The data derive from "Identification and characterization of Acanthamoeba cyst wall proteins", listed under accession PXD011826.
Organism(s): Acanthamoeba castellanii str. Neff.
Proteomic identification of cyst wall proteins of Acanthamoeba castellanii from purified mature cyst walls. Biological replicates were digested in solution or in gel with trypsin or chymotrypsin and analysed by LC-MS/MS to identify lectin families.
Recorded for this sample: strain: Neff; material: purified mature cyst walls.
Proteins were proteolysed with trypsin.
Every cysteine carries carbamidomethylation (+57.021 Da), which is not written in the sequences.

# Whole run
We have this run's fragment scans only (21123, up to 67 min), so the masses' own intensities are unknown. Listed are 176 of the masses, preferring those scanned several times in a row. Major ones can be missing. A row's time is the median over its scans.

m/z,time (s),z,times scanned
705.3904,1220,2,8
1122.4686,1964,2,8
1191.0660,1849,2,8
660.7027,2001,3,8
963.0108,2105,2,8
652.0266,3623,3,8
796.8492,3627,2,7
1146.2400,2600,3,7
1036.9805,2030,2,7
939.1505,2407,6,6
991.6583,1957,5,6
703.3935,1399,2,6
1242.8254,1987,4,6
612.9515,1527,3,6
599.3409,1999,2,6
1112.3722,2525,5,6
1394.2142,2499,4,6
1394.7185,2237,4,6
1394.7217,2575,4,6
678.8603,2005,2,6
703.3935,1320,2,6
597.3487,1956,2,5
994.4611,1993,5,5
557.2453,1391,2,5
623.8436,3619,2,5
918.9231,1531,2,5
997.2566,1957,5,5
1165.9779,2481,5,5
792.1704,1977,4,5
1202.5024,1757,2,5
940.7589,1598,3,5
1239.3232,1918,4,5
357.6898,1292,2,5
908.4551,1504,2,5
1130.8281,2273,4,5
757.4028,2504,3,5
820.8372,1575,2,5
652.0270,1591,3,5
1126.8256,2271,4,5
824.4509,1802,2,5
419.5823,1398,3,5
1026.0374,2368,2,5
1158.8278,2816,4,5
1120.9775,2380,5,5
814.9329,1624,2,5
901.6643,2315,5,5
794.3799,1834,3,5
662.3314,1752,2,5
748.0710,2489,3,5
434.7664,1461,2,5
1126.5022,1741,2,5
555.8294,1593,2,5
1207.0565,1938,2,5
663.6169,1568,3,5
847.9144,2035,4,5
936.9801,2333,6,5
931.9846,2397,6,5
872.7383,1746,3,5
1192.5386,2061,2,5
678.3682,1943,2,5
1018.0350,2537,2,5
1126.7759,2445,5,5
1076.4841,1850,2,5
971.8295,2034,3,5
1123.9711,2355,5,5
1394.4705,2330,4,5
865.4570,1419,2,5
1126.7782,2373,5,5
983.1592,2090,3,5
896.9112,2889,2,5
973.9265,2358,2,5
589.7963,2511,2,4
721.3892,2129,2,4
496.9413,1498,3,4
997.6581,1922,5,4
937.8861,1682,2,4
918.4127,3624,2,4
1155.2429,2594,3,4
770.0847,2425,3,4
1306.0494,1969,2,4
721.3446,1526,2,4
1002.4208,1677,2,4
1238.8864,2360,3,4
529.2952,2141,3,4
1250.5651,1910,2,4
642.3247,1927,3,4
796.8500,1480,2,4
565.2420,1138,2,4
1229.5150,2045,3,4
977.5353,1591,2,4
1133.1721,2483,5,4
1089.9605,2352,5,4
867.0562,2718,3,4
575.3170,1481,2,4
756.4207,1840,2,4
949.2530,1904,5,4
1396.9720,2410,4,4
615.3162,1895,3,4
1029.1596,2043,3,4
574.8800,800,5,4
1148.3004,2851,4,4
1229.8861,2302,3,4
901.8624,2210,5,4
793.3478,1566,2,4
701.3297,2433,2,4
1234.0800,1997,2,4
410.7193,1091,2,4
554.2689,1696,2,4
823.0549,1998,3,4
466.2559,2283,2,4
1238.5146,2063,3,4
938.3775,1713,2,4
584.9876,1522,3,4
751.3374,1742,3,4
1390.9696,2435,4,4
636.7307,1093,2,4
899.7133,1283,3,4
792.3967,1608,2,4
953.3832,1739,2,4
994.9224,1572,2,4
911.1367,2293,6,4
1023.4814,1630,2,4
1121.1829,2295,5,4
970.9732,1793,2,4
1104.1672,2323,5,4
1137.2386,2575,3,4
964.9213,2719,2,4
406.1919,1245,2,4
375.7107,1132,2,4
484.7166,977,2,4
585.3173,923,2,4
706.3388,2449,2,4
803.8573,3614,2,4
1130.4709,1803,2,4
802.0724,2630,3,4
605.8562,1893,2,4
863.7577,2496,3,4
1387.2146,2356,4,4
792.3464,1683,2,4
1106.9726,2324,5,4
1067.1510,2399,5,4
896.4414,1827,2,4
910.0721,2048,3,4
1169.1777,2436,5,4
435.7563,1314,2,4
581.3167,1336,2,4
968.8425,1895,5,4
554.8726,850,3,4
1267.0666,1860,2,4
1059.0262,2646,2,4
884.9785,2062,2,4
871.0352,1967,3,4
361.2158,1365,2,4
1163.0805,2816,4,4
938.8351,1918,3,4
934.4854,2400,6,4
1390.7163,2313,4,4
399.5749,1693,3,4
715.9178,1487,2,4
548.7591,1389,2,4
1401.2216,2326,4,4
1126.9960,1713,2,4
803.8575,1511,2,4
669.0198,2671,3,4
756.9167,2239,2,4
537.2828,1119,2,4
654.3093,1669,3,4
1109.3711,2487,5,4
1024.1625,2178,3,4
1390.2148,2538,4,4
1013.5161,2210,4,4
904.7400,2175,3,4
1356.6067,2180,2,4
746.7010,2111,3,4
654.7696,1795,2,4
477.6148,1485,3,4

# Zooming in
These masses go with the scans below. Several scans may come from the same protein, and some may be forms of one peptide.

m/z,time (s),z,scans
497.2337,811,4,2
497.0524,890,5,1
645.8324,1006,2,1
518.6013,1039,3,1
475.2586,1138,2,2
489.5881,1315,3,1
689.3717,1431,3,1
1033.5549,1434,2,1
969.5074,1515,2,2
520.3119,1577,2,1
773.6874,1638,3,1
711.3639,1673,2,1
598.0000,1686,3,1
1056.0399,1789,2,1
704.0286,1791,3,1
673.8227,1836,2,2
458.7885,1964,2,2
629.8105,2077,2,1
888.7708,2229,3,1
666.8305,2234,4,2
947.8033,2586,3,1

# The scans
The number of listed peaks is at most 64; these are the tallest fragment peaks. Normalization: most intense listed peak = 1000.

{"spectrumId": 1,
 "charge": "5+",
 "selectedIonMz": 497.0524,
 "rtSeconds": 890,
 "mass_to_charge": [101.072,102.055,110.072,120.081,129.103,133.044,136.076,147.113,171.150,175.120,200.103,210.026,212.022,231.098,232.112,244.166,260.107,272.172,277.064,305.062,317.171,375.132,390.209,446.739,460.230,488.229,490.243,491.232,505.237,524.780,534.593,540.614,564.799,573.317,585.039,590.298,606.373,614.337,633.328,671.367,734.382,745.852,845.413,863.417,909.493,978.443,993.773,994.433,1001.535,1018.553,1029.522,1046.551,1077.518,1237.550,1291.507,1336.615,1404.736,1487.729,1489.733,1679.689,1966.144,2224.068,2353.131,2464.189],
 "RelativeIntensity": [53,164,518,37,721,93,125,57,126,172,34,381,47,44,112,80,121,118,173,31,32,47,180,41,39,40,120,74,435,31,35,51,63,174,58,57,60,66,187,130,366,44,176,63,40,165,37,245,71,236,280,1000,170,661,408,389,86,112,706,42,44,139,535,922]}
Sequences that fit:
  KQGRPENVHVVCVDETKDSQR | 99%
Annotated peaks: y1 = 175.120; y3 = 390.209; y4 = 505.237; y5 = 633.328; y5++ = 317.171; y6 = 734.382; y7 = 863.417; y8 = 978.443; y9 = 1077.518; y10 = 1237.550; y11 = 1336.615; y20 = 2353.131; b8 = 909.493; b9 = 1046.551; b10++ = 573.317; b12 = 1404.736; y7-H2O = 845.413; b2-H2O++ = 120.081; b8-NH3++ = 446.739; b9-NH3 = 1029.522; b10-NH3++ = 564.799; b11-NH3++ = 614.337; a9 = 1018.553; internal ET = 231.098; internal VC-CO = 232.112; internal VC = 260.107; internal CVD = 375.132; imm Q = 101.072; imm E = 102.055; imm H = 110.072; imm C(cam) = 133.044

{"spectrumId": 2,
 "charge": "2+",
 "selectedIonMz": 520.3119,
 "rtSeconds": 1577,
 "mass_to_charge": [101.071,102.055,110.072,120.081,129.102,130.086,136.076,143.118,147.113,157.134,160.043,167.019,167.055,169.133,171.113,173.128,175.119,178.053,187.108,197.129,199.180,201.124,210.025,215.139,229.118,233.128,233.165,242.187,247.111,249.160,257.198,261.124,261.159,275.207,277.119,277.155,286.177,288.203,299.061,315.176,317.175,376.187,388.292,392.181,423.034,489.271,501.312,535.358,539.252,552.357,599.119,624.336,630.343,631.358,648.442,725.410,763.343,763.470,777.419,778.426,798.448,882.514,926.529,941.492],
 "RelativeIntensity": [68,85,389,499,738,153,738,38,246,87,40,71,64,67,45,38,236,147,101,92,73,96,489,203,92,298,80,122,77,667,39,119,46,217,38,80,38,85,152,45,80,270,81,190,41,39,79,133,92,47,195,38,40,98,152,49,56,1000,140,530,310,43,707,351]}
Sequences that fit:
  LYDLFIKK | 99%
Annotated peaks: y1 = 147.113; y2 = 275.207; y3 = 388.292; y4 = 535.358; y5 = 648.442; y6 = 763.470; y7 = 926.529; b2 = 277.155; b3 = 392.181; y1-H2O = 129.102; y1-NH3 = 130.086; y2-H2O = 257.198; a2 = 249.160; internal DL-CO = 201.124; internal DL = 229.118; internal LF-CO = 233.165; internal IK = 242.187; internal LF = 261.159; internal DLF = 376.187; internal DLFI = 489.271; internal YDLF = 539.252; imm F = 120.081; imm Y = 136.076

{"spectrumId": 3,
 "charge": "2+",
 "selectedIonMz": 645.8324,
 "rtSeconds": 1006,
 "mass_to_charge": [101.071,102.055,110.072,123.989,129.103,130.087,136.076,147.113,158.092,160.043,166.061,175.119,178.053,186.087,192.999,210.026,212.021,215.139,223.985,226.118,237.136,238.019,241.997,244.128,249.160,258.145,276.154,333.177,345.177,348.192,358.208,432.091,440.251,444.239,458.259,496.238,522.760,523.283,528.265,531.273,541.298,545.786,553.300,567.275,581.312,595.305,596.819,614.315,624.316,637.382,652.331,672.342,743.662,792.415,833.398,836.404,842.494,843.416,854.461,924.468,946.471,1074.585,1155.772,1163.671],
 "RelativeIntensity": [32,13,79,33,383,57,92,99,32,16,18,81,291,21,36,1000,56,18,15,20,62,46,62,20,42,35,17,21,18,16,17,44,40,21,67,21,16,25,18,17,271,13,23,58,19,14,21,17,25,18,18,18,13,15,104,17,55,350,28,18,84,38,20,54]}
Sequences that fit:
  TDKLYEPPAEK | 99%
Annotated peaks: y1 = 147.113; y2 = 276.154; y4 = 444.239; y5 = 541.298; y7 = 833.398; y8 = 946.471; y9 = 1074.585; y10++ = 595.305; b3 = 345.177; b4 = 458.259; y1-H2O = 129.103; y1-NH3 = 130.087; y2-H2O = 258.145; y5-H2O = 523.283; y6-H2O = 652.331; b4-H2O = 440.251; imm E = 102.055; imm Y = 136.076

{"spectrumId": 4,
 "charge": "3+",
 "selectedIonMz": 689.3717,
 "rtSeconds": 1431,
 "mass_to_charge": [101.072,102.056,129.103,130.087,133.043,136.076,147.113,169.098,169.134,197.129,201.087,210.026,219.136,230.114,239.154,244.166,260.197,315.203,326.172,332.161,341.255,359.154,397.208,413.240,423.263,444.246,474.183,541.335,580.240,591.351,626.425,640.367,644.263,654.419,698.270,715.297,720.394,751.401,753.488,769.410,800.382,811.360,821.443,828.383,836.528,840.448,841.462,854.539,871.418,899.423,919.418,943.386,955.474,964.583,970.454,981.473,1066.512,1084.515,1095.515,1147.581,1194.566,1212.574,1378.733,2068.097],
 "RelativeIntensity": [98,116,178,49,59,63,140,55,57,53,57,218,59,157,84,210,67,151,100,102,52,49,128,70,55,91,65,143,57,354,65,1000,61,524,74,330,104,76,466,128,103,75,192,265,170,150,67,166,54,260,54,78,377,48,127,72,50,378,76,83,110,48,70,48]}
Sequences that fit:
  KLVEAIVTQEDAEPVEAPK | 99%
Annotated peaks: y1 = 147.113; y2 = 244.166; y3 = 315.203; y4 = 444.246; y6 = 640.367; y7 = 769.410; y8 = 840.448; y9 = 955.474; y10 = 1084.515; y11 = 1212.574; b3 = 341.255; b5 = 541.335; b6 = 654.419; b7 = 753.488; b8 = 854.539; y1-H2O = 129.103; y1-NH3 = 130.087; y7-H2O = 751.401; y10-H2O = 1066.512; y11-H2O = 1194.566; b8-H2O = 836.528; b9-H2O = 964.583; a6 = 626.425; internal AP = 169.098; internal PV-CO = 169.134; internal PV = 197.129; internal EA = 201.087; internal TQ = 230.114; internal EPV = 326.172; internal TQE = 359.154; internal AEPV = 397.208; internal LVEA = 413.240; internal TQED = 474.183; imm Q = 101.072; imm E = 102.056
Further peaks fit a co-eluting peptide: QAHFCALAANCTEPAYIK, charge 3, m/z 688.99; its peaks: y2 = 260.197; y3 = 423.263; y5 = 591.351; b5 = 644.263; b6 = 715.297; y6 = 720.394; y7 = 821.443; b7 = 828.383; b8 = 899.423; b9 = 970.454; y8 = 981.473; y9 = 1095.515

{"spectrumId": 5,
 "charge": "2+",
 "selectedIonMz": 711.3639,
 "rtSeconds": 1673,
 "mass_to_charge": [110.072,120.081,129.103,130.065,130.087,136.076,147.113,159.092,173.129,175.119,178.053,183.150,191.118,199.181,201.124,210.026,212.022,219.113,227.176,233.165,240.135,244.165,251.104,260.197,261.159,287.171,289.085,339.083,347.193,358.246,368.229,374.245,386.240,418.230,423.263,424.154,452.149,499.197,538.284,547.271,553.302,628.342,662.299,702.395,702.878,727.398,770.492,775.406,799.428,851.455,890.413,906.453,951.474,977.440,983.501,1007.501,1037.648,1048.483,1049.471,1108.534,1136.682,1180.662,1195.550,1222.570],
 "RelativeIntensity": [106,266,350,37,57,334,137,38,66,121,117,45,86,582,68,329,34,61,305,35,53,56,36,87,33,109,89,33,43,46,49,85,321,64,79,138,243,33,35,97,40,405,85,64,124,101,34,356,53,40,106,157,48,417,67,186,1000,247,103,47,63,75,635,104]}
Sequences that fit:
  IIFASDLDEAAEK | 99%
Annotated peaks: y1 = 147.113; y3 = 347.193; y4 = 418.230; y5 = 547.271; y6 = 662.299; y8 = 890.413; y9 = 977.440; y10 = 1048.483; y11 = 1195.550; b2 = 227.176; b3 = 374.245; y1-H2O = 129.103; y1-NH3 = 130.087; a2 = 199.181; imm F = 120.081

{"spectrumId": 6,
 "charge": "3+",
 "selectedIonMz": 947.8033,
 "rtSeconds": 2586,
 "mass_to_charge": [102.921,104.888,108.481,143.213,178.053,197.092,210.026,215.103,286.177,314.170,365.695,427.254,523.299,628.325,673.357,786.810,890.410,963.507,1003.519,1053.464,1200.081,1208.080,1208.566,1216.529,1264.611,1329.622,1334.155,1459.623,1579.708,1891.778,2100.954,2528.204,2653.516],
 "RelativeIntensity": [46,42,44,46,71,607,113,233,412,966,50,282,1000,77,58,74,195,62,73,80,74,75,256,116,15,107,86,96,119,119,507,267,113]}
Sequences that fit:
  (ac)-TAVLNSLGLETLEELYYHDDPHAAK | 90%
Annotated peaks: y5 = 523.299; y8 = 890.410; y9 = 1053.464; y10 = 1216.529; y11 = 1329.622; y18 = 2100.954; y21++ = 1208.080; y22 = 2528.204; y22++ = 1264.611; b2 = 215.103; b3 = 314.170; b4 = 427.254; b6 = 628.325; b21++ = 1208.566; b2-H2O = 197.092; b21-NH3++ = 1200.081; a3 = 286.177

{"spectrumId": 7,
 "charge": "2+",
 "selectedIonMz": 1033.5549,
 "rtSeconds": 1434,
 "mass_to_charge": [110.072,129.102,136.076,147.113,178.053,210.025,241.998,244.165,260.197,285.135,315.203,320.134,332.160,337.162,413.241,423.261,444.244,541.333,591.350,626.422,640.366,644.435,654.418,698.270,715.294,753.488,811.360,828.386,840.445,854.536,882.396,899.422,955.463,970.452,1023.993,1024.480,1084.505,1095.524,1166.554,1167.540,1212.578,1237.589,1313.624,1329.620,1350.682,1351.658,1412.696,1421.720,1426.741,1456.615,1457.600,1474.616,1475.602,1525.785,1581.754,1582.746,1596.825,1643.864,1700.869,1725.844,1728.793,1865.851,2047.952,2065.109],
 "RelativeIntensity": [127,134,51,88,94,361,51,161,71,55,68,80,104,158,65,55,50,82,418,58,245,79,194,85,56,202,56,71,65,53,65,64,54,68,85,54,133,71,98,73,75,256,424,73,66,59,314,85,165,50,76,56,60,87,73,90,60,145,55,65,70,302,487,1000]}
The same neutral mass as scan 4, at another charge and at about the same time. Shared peaks include that scan's y2, y3, y4, y6, y8, y9, y10 and y11.
Sequences that fit:
  KLVEAIVTQEDAEPVEAPK | 99%
Annotated peaks: y1 = 147.113; y2 = 244.165; y3 = 315.203; y4 = 444.244; y6 = 640.366; y8 = 840.445; y9 = 955.463; y10 = 1084.505; y11 = 1212.578; y12 = 1313.624; y13 = 1412.696; y14 = 1525.785; y15 = 1596.825; y16 = 1725.844; b5 = 541.333; b6 = 654.418; b7 = 753.488; b8 = 854.536; b13 = 1426.741; y1-H2O = 129.102; a6 = 626.422; internal LVEA = 413.241
Further peaks fit a co-eluting peptide: QAHFCALAANCTEPAYIK, charge 2, m/z 1032.99; its peaks: y2 = 260.197; b3 = 337.162; y3 = 423.261; y5 = 591.350; b6 = 715.294; b7 = 828.386; b8 = 899.422; b9 = 970.452; y10 = 1166.554; y11 = 1237.589; b13 = 1474.616

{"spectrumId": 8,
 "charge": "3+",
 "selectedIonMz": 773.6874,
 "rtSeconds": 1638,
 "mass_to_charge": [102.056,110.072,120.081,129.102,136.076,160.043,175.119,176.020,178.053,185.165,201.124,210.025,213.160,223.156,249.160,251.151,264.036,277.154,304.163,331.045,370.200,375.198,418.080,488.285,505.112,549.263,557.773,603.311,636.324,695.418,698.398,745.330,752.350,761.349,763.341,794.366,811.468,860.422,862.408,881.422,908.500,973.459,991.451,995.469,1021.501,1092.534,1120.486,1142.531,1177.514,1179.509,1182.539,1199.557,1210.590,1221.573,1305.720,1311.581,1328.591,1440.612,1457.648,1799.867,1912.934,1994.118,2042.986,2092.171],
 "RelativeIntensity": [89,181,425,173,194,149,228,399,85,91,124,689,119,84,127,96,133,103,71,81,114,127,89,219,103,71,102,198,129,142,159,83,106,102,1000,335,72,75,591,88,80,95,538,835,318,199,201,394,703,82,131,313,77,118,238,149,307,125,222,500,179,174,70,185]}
Sequences that fit:
  HIHFTSTGNFGEEVCDLAER | 99%
Annotated peaks: y1 = 175.119; y2 = 304.163; y3 = 375.198; y4 = 488.285; y5 = 603.311; y6 = 763.341; y7 = 862.408; y8 = 991.451; y9 = 1120.486; y10 = 1177.514; b2 = 251.151; b5 = 636.324; b8 = 881.422; b9 = 995.469; b10 = 1142.531; b11 = 1199.557; b12 = 1328.591; b13 = 1457.648; y6-H2O = 745.330; b3-H2O = 370.200; b11-NH3 = 1182.539; b12-NH3 = 1311.581; b13-NH3 = 1440.612; a2 = 223.156; imm E = 102.056; imm H = 110.072; imm F = 120.081

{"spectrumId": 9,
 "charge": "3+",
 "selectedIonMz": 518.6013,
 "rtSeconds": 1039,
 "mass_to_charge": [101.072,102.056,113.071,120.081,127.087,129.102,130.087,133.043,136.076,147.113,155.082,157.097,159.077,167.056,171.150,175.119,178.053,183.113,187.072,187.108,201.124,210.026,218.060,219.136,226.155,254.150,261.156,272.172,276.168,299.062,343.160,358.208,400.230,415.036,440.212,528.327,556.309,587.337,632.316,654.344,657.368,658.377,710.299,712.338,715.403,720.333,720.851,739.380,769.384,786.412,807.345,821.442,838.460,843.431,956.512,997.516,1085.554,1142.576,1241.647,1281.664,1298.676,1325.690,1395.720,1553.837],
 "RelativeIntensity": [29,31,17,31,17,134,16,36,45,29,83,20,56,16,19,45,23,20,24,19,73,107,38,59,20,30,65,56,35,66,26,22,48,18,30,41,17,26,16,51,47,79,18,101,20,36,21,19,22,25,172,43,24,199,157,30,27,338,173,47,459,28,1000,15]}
Sequences that fit:
  ASPGVGELGEEKQPR | 99%
Annotated peaks: y1 = 175.119; y2 = 272.172; y3 = 400.230; y4 = 528.327; y5 = 657.368; y6 = 786.412; y7 = 843.431; y8 = 956.512; y9 = 1085.554; y10 = 1142.576; y11 = 1241.647; y12 = 1298.676; y13 = 1395.720; b2 = 159.077; y6-NH3 = 769.384; internal PG-CO = 127.087; internal GV-CO = 129.102; internal PG = 155.082; internal GV = 157.097; internal GE = 187.072; internal PGV = 254.150; internal GVGE = 343.160; internal PGVGE = 440.212; imm Q = 101.072; imm E = 102.056

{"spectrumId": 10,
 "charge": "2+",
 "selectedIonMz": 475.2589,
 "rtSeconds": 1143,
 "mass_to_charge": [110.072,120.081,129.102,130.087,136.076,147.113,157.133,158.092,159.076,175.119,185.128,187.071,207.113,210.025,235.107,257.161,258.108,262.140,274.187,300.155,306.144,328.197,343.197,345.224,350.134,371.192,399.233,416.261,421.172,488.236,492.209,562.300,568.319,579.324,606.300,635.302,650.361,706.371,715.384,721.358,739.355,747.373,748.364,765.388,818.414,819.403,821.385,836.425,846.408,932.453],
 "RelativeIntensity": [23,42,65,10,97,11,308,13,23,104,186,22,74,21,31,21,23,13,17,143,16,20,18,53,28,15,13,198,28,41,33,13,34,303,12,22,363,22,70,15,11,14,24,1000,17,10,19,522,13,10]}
Sequences that fit:
  IADALYQR | 80%
  IADAYLQR | 20%
Two adjacent residues could be the other way round.
Annotated peaks, taking the likeliest candidate: y1 = 175.119; y4 = 579.324; y5 = 650.361; y6 = 765.388; y7 = 836.425; b2 = 185.128; b3 = 300.155; b4 = 371.192; y1-NH3 = 158.092; y4-NH3 = 562.300; y6-H2O = 747.373; y6-NH3 = 748.364; y7-H2O = 818.414; y7-NH3 = 819.403; a2 = 157.133; a4 = 343.197; internal AD-CO = 159.076; internal AD = 187.071; internal ADA = 258.108; imm Y = 136.076

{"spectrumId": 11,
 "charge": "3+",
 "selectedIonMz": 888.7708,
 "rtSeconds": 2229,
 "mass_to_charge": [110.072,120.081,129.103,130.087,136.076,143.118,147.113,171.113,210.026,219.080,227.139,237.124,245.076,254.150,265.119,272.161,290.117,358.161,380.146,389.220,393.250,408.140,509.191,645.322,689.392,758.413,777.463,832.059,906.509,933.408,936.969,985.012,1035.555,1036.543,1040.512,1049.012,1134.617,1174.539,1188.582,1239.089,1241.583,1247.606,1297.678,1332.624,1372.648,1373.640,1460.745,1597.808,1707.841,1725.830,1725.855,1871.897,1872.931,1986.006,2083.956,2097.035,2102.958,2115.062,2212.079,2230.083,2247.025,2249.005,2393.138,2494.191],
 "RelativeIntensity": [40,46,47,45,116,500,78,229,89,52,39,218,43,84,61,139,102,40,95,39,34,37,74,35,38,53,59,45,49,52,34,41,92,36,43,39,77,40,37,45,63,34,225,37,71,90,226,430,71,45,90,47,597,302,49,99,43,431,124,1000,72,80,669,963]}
Sequences that fit:
  GITYDEIFQHYYVEELRDFVK | 99%
Annotated peaks: y1 = 147.113; y3 = 393.250; y6 = 777.463; y7 = 906.509; y8 = 1035.555; y9 = 1134.617; y10 = 1297.678; y11 = 1460.745; y12 = 1597.808; y13 = 1725.855; y14 = 1872.931; y14++ = 936.969; y15 = 1986.006; y16 = 2115.062; y17 = 2230.083; y18 = 2393.138; y19 = 2494.191; y19++ = 1247.606; b2 = 171.113; b3 = 272.161; y1-H2O = 129.103; y1-NH3 = 130.087; y13-H2O = 1707.841; y16-H2O = 2097.035; y17-H2O = 2212.079; y19-NH3++ = 1239.089; b3-H2O = 254.150; a2 = 143.118; internal TY-CO = 237.124; internal DE = 245.076; internal TY = 265.119; internal DEI = 358.161; internal TYD = 380.146; internal IFQ = 389.220; internal YDE = 408.140; internal TYDE = 509.191; imm H = 110.072; imm F = 120.081; imm Y = 136.076

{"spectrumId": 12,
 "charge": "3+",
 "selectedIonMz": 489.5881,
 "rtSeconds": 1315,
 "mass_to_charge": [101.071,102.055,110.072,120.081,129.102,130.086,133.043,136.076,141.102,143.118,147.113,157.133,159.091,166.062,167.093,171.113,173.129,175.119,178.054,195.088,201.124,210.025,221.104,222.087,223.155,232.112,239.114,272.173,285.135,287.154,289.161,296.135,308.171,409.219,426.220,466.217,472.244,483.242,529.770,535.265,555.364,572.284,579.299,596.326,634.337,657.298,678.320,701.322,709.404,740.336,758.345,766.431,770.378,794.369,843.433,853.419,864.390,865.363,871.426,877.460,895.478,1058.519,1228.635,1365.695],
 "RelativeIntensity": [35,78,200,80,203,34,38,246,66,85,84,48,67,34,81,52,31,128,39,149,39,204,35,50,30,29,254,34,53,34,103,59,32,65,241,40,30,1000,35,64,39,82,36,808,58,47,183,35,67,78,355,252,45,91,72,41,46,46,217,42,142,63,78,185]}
Sequences that fit:
  THGLYEGLLGHNR | 99%
Annotated peaks: y1 = 175.119; y2 = 289.161; y3 = 426.220; y4 = 483.242; y5 = 596.326; y6 = 709.404; y7 = 766.431; y8 = 895.478; y9 = 1058.519; y9++ = 529.770; y11 = 1228.635; y12 = 1365.695; b2 = 239.114; b3 = 296.135; b4 = 409.219; b5 = 572.284; b6 = 701.322; b7 = 758.345; b8 = 871.426; y4-NH3 = 466.217; y5-NH3 = 579.299; y8-H2O = 877.460; b2-H2O = 221.104; b7-H2O = 740.336; b8-H2O = 853.419; a8 = 843.433; internal GL-CO = 143.118; internal HG-CO = 167.093; internal GL = 171.113; internal HG = 195.088; internal HGL = 308.171; imm E = 102.055; imm H = 110.072; imm Y = 136.076

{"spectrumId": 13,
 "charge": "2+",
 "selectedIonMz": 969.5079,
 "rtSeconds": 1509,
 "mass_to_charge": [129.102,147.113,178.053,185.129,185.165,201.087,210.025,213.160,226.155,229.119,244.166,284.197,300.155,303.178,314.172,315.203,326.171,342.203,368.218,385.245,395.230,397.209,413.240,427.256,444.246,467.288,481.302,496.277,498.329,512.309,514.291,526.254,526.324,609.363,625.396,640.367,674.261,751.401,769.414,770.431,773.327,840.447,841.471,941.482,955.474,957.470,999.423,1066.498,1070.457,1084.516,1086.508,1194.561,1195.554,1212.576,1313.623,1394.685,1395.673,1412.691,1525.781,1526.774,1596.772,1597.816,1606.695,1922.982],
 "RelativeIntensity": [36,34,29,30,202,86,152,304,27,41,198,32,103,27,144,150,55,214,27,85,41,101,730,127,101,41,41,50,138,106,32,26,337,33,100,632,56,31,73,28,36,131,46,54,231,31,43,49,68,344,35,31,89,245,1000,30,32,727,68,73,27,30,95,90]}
Against scan 4, the neutral mass is about 128.09 Da lighter. The peaks in common include scan 4's y3, y4, y6, y7, y8, y9, y10 and y11. Moved by the same mass: that scan's b3 to 213.160 (b2 here), b5 to 413.240 (b4 here), b6 to 526.324 (b5 here), b7 to 625.396 (b6 here).
Sequences that fit:
  LVEAIVTQEDAEPVEAPK | 99%
Annotated peaks: y1 = 147.113; y2 = 244.166; y3 = 315.203; y4 = 444.246; y6 = 640.367; y7 = 769.414; y8 = 840.447; y9 = 955.474; y10 = 1084.516; y11 = 1212.576; y12 = 1313.623; y13 = 1412.691; y14 = 1525.781; b2 = 213.160; b3 = 342.203; b4 = 413.240; b5 = 526.324; b6 = 625.396; y1-H2O = 129.102; y2-H2O = 226.155; y7-H2O = 751.401; y10-H2O = 1066.498; y11-H2O = 1194.561; y11-NH3 = 1195.554; y13-H2O = 1394.685; b4-H2O = 395.230; a2 = 185.165; a4 = 385.245; a5 = 498.329; internal AI = 185.129; internal EA = 201.087; internal VE = 229.119; internal AIV = 284.197; internal VEA = 300.155; internal EAI = 314.172; internal EPV = 326.171; internal AEPV = 397.209; y14 isotope = 1526.774

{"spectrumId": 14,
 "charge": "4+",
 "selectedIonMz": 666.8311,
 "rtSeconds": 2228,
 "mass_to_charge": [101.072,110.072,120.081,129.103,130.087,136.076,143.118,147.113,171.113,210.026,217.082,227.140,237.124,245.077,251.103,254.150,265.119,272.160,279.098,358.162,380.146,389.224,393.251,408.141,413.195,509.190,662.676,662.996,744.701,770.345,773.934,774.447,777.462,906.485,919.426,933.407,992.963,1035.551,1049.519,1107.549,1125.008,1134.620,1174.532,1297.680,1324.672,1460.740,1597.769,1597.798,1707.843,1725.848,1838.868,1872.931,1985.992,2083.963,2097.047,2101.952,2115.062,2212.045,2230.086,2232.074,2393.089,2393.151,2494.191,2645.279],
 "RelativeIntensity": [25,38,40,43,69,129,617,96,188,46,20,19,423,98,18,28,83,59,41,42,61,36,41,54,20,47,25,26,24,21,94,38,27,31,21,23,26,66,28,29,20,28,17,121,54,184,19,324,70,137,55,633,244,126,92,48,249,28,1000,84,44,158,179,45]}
The same neutral mass as scan 11, in a different charge state and at about the same time. The peaks in common include that scan's y11, y12, y13, y14, y16, y17, y18 and y19.
Sequences that fit:
  GITYDEIFQHYYVEELRDFVK | 99%
Annotated peaks: y1 = 147.113; y3 = 393.251; y6 = 777.462; y8 = 1035.551; y9 = 1134.620; y10 = 1297.680; y11 = 1460.740; y12 = 1597.798; y13 = 1725.848; y14 = 1872.931; y15+++ = 662.676; y16 = 2115.062; y17 = 2230.086; y18 = 2393.151; y19 = 2494.191; b2 = 171.113; b3 = 272.160; y1-H2O = 129.103; y1-NH3 = 130.087; y13-H2O = 1707.843; y16-H2O = 2097.047; y16-NH3++ = 1049.519; b3-H2O = 254.150; a2 = 143.118; internal DE-CO = 217.082; internal TY-CO = 237.124; internal DE = 245.077; internal YD-CO = 251.103; internal TY = 265.119; internal YD = 279.098; internal DEI = 358.162; internal TYD = 380.146; internal YDE = 408.141; internal FQH = 413.195; internal TYDE = 509.190; imm Q = 101.072; imm H = 110.072; imm F = 120.081; imm Y = 136.076

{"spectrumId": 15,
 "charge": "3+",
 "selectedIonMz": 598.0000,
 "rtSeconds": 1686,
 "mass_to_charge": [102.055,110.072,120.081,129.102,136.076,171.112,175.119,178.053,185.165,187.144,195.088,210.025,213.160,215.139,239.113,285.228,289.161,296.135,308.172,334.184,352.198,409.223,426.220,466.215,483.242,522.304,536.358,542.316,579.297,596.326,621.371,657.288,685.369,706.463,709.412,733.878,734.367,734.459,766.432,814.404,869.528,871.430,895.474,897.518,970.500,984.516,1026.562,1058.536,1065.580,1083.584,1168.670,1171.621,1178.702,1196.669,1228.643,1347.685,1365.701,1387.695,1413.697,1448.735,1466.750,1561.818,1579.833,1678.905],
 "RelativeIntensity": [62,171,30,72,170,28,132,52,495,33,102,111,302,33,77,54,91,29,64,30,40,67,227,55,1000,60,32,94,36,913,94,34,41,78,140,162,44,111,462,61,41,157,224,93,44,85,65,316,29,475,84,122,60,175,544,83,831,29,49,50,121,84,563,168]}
Relative to scan 12, the neutral mass is about 325.24 Da heavier. Shared peaks include that scan's y4, y5, y6, y7, y8, y9, y11 and y12. Moved by the same mass: that scan's b3 to 621.371 (b6 here), b4 to 734.459 (b7 here), b5 to 897.518 (b8 here), b6 to 1026.562 (b9 here), b7 to 1083.584 (b10 here).
Sequences that fit:
  LVLTHGLYEGLLGHNR | 99%
Annotated peaks: y1 = 175.119; y2 = 289.161; y3 = 426.220; y4 = 483.242; y5 = 596.326; y6 = 709.412; y7 = 766.432; y8 = 895.474; y9 = 1058.536; y10 = 1171.621; y11 = 1228.643; y12 = 1365.701; y13 = 1466.750; y13++ = 733.878; y14 = 1579.833; y15 = 1678.905; b2 = 213.160; b6 = 621.371; b7 = 734.459; b8 = 897.518; b9 = 1026.562; b10 = 1083.584; b11 = 1196.669; y4-NH3 = 466.215; y5-NH3 = 579.297; y12-H2O = 1347.685; y13-H2O = 1448.735; y14-H2O = 1561.818; b10-H2O = 1065.580; a2 = 185.165; a7 = 706.463; a8 = 869.528; a11 = 1168.670; internal GL = 171.112; internal LT-CO = 187.144; internal HG = 195.088; internal LT = 215.139; internal TH = 239.113; internal THG = 296.135; internal HGL = 308.172; internal LTH = 352.198; imm E = 102.055; imm H = 110.072; imm Y = 136.076

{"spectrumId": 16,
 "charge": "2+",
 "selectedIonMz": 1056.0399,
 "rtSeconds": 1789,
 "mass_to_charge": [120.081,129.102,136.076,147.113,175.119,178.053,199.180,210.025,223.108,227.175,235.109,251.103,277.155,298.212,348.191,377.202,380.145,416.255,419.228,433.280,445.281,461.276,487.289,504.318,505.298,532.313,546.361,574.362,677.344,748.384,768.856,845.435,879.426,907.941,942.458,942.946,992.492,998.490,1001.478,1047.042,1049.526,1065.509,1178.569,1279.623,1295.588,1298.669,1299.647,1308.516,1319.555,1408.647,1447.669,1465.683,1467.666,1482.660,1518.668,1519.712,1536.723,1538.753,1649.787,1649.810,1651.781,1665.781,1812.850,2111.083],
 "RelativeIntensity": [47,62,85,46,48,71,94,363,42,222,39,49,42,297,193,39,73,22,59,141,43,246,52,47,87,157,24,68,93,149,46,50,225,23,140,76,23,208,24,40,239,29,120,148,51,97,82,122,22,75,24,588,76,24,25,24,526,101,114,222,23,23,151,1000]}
Sequences that fit:
  ILAYLAGETEGIMAGDKTEK via the M+1 peak | 99%
Annotated peaks: y1 = 147.113; y3 = 377.202; y4 = 505.298; y6 = 677.344; y7 = 748.384; y8 = 879.426; y10 = 1049.526; y11 = 1178.569; y12 = 1279.623; y13 = 1408.647; y14 = 1465.683; y15 = 1536.723; y15++ = 768.856; y16 = 1649.810; y17 = 1812.850; y18++ = 942.458; b2 = 227.175; b3 = 298.212; b4 = 461.276; b5 = 574.362; y1-H2O = 129.102; y4-H2O = 487.289; y14-H2O = 1447.669; y15-NH3 = 1519.712; a2 = 199.180; a4 = 433.280; a5 = 546.361; p-NH3++ = 1047.042; internal AY = 235.109; internal YL = 277.155; internal LAY = 348.191; internal AYLA = 419.228; imm Y = 136.076

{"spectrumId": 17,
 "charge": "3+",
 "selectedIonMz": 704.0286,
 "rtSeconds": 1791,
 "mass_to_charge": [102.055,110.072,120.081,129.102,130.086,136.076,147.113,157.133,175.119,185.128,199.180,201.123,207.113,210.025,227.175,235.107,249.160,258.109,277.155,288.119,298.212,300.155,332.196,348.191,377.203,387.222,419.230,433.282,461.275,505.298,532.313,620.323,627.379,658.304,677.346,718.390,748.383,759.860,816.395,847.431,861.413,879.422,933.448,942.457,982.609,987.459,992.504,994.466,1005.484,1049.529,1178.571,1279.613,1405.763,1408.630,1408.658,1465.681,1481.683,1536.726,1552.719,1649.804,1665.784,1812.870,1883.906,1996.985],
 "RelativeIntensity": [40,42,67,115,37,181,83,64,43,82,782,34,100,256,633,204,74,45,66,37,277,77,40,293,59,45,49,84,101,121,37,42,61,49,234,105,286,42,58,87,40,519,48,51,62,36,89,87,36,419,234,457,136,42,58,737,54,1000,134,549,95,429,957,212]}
Sequences that fit:
  ILAYLAGETEGIMAGDKTEK | 99%
Annotated peaks: y1 = 147.113; y3 = 377.203; y4 = 505.298; y5 = 620.323; y6 = 677.346; y7 = 748.383; y8 = 879.422; y9 = 992.504; y10 = 1049.529; y11 = 1178.571; y12 = 1279.613; y13 = 1408.658; y14 = 1465.681; y15 = 1536.726; y16 = 1649.804; y17 = 1812.870; y18 = 1883.906; y18++ = 942.457; y19 = 1996.985; b2 = 227.175; b3 = 298.212; b4 = 461.275; y1-H2O = 129.102; y1-NH3 = 130.086; y8-H2O = 861.413; y15-H2O++ = 759.860; y16-H2O++ = 816.395; y18-H2O++ = 933.448; a2 = 199.180; a4 = 433.282; internal LA-CO = 157.133; internal LA = 185.128; internal AY-CO = 207.113; internal AY = 235.107; internal YL-CO = 249.160; internal AGE = 258.109; internal YL = 277.155; internal GET = 288.119; internal EGI = 300.155; internal LAY = 348.191; internal AYLA = 419.230; imm E = 102.055; imm Y = 136.076

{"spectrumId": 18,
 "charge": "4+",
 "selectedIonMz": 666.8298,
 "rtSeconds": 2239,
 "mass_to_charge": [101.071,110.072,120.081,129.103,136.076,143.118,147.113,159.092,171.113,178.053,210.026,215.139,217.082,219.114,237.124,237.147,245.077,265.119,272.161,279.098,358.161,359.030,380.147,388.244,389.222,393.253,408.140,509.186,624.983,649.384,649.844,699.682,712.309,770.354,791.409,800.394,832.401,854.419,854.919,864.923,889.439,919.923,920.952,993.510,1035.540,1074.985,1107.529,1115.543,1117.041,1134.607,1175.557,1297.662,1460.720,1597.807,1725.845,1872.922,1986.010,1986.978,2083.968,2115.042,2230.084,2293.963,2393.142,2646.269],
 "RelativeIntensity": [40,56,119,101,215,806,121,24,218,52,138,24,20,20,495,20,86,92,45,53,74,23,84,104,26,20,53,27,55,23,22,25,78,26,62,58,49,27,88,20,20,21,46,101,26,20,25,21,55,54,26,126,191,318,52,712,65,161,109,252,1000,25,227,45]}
The same neutral mass as scan 11, in a different charge state and at about the same time. Recurring here: that scan's y11, y12, y13, y14, y15, y16, y17 and y18.
Sequences that fit:
  GITYDEIFQHYYVEELRDFVK | 99%
Annotated peaks: y1 = 147.113; y3 = 393.253; y8 = 1035.540; y9 = 1134.607; y10 = 1297.662; y11 = 1460.720; y12 = 1597.807; y13 = 1725.845; y14 = 1872.922; y14+++ = 624.983; y15 = 1986.010; y15++ = 993.510; y16 = 2115.042; y17 = 2230.084; y17++ = 1115.543; y18 = 2393.142; b2 = 171.113; b3 = 272.161; y1-H2O = 129.103; y13-H2O++ = 854.419; y13-NH3++ = 854.919; a2 = 143.118; internal IT = 215.139; internal DE-CO = 217.082; internal TY-CO = 237.124; internal DE = 245.077; internal TY = 265.119; internal YD = 279.098; internal DEI = 358.161; internal TYD = 380.147; internal YDE = 408.140; internal TYDE = 509.186; imm Q = 101.071; imm H = 110.072; imm F = 120.081; imm Y = 136.076

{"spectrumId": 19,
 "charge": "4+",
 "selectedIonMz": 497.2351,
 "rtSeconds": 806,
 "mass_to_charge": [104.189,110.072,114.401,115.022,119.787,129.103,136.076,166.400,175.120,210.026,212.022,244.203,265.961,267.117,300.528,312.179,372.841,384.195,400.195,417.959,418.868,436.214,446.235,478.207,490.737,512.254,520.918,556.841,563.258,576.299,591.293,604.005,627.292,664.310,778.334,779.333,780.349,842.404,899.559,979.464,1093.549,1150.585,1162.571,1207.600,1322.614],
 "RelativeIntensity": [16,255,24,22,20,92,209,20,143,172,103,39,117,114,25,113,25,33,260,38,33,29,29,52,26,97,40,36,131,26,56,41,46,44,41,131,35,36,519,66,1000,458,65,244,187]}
Sequences that fit:
  RQDYTDNPNRVDAEHR | 99%
Annotated peaks: y1 = 175.120; y2 = 312.179; y4 = 512.254; y5 = 627.292; y9 = 1093.549; y10 = 1207.600; y11 = 1322.614; b3 = 400.195; b4 = 563.258; b5 = 664.310; b6 = 779.333; y8-NH3 = 979.464; imm H = 110.072; imm Y = 136.076

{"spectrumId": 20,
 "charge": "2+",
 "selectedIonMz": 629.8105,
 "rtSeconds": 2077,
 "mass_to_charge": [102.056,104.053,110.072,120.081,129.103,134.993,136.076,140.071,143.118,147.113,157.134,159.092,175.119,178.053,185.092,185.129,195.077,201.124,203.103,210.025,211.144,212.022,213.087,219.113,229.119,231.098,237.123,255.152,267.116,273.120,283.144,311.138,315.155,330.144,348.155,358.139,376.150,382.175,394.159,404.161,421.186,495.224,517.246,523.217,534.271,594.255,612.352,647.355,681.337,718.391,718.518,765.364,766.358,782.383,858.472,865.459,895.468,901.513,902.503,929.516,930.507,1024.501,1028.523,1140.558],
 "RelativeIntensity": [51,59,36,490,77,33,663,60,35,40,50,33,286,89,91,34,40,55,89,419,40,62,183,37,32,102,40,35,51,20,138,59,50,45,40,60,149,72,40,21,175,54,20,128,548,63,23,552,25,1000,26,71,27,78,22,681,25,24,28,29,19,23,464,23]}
Sequences that fit:
  ETYFAILMDR | 99%
Annotated peaks: y1 = 175.119; y3 = 421.186; y4 = 534.271; y5 = 647.355; y6 = 718.391; y7 = 865.459; y8 = 1028.523; b2 = 231.098; b3 = 394.159; y2-NH3 = 273.120; y3-NH3 = 404.161; y4-NH3 = 517.246; b2-H2O = 213.087; b3-H2O = 376.150; b4-H2O = 523.217; b5-H2O = 594.255; a1 = 102.056; a2 = 203.103; internal AI-CO = 157.134; internal AI = 185.129; internal FA = 219.113; internal YF-CO = 283.144; internal YF = 311.138; internal YFA = 382.175; imm M = 104.053; imm F = 120.081; imm Y = 136.076

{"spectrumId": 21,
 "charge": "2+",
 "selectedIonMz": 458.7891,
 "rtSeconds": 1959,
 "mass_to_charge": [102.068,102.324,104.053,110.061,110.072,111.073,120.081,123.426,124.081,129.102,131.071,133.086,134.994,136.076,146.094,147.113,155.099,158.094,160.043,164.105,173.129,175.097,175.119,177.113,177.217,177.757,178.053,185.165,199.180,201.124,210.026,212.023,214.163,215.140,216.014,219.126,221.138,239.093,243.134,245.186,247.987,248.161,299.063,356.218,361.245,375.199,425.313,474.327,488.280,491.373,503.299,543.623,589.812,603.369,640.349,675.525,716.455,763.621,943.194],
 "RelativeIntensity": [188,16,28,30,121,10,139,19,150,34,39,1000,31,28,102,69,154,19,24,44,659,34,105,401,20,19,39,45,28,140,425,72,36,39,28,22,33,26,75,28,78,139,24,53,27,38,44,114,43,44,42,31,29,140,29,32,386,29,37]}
Sequences that fit:
  SLLELITK | 95%
Annotated peaks: y1 = 147.113; y2 = 248.161; y3 = 361.245; y4 = 474.327; y5 = 603.369; y6 = 716.455; b2 = 201.124; y1-H2O = 129.102; a2 = 173.129; internal LLE = 356.218

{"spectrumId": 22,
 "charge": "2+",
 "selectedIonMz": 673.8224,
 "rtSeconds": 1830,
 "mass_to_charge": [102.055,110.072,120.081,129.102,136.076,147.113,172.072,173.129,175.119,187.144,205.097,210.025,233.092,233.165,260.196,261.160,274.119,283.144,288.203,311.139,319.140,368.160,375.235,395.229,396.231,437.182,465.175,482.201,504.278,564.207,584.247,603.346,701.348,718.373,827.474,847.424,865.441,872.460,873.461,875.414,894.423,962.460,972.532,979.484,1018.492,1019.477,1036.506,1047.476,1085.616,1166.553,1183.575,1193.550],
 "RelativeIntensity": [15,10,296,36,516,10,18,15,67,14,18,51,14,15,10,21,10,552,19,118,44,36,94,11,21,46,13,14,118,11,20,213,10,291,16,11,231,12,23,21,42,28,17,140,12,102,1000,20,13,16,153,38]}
Sequences that fit:
  YFGNFDVESLR | 99%
Annotated peaks: y1 = 175.119; y2 = 288.203; y3 = 375.235; y4 = 504.278; y5 = 603.346; y6 = 718.373; y7 = 865.441; y8 = 979.484; y9 = 1036.506; y10 = 1183.575; b2 = 311.139; b3 = 368.160; b4 = 482.201; y6-NH3 = 701.348; y7-H2O = 847.424; y8-NH3 = 962.460; y9-H2O = 1018.492; y9-NH3 = 1019.477; y10-NH3 = 1166.553; b4-NH3 = 465.175; a2 = 283.144; internal GN = 172.072; internal FG = 205.097; internal FGN = 319.140; imm E = 102.055; imm F = 120.081; imm Y = 136.076

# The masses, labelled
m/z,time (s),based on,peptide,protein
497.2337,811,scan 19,RQDYTDNPNRVDAEHR,Universal stress family protein (L8GQV4)
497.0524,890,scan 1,KQGRPENVHVVCVDETKDSQR,Universal stress family protein (L8GQV4)
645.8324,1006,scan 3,TDKLYEPPAEK,Universal stress family protein (L8GQV4)
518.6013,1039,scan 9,ASPGVGELGEEKQPR,Universal stress family protein (L8GQV4)
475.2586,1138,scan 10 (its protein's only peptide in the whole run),IADALYQR (uncertain),"phospholipase D (L8GXI1), if the peptide is right (rests on one peptide)"
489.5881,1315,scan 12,THGLYEGLLGHNR,Universal stress family protein (L8GQV4)
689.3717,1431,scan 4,KLVEAIVTQEDAEPVEAPK,SAP domain-containing protein (L8H562)
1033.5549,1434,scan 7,KLVEAIVTQEDAEPVEAPK,SAP domain-containing protein (L8H562)
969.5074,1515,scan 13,LVEAIVTQEDAEPVEAPK,SAP domain-containing protein (L8H562)
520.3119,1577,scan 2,LYDLFIKK,"Succinate--CoA ligase [ADP-forming] subunit beta, mitochondrial (L8HMD9)"
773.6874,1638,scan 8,HIHFTSTGNFGEEVCDLAER,Universal stress family protein (L8GQV4)
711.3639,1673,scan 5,IIFASDLDEAAEK,"Succinate--CoA ligase [ADP-forming] subunit beta, mitochondrial (L8HMD9)"
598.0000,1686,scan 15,LVLTHGLYEGLLGHNR,Universal stress family protein (L8GQV4)
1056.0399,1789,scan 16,ILAYLAGETEGIMAGDKTEK via the M+1 peak,SAP domain-containing protein (L8H562)
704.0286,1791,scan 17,ILAYLAGETEGIMAGDKTEK,SAP domain-containing protein (L8H562)
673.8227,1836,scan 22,YFGNFDVESLR,SAP domain-containing protein (L8H562)
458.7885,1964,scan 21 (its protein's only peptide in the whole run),SLLELITK,Cullin-5 (L8HJK9) (rests on one peptide)
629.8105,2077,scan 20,ETYFAILMDR,"Succinate--CoA ligase [ADP-forming] subunit beta, mitochondrial (L8HMD9)"
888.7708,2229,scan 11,GITYDEIFQHYYVEELRDFVK,SAP domain-containing protein (L8H562)
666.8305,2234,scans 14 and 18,GITYDEIFQHYYVEELRDFVK,SAP domain-containing protein (L8H562)
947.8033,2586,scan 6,(ac)-TAVLNSLGLETLEELYYHDDPHAAK,SAP domain-containing protein (L8H562)

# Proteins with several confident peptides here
- Scans 1, 3, 8, 9, 12, 15 and 19: 7 peptides of Universal stress family protein (ACA1_163670, L8GQV4). These scans cover residues 5-20, 114-128, 155-165, 198-218, 233-248 and 263-282 of its 335 residues.
- Scans 2, 5 and 20: 3 peptides of Succinate--CoA ligase [ADP-forming] subunit beta, mitochondrial (ACA1_296490, L8HMD9). These scans cover residues 164-173, 242-249 and 426-438 of its 462 residues.
- Scans 4, 6, 7, 11, 13, 14, 16, 17, 18 and 22: 6 peptides of SAP domain-containing protein (ACA1_184730, L8H562). These scans cover residues 2-26, 138-148, 167-185, 202-222 and 239-258 of its 296 residues.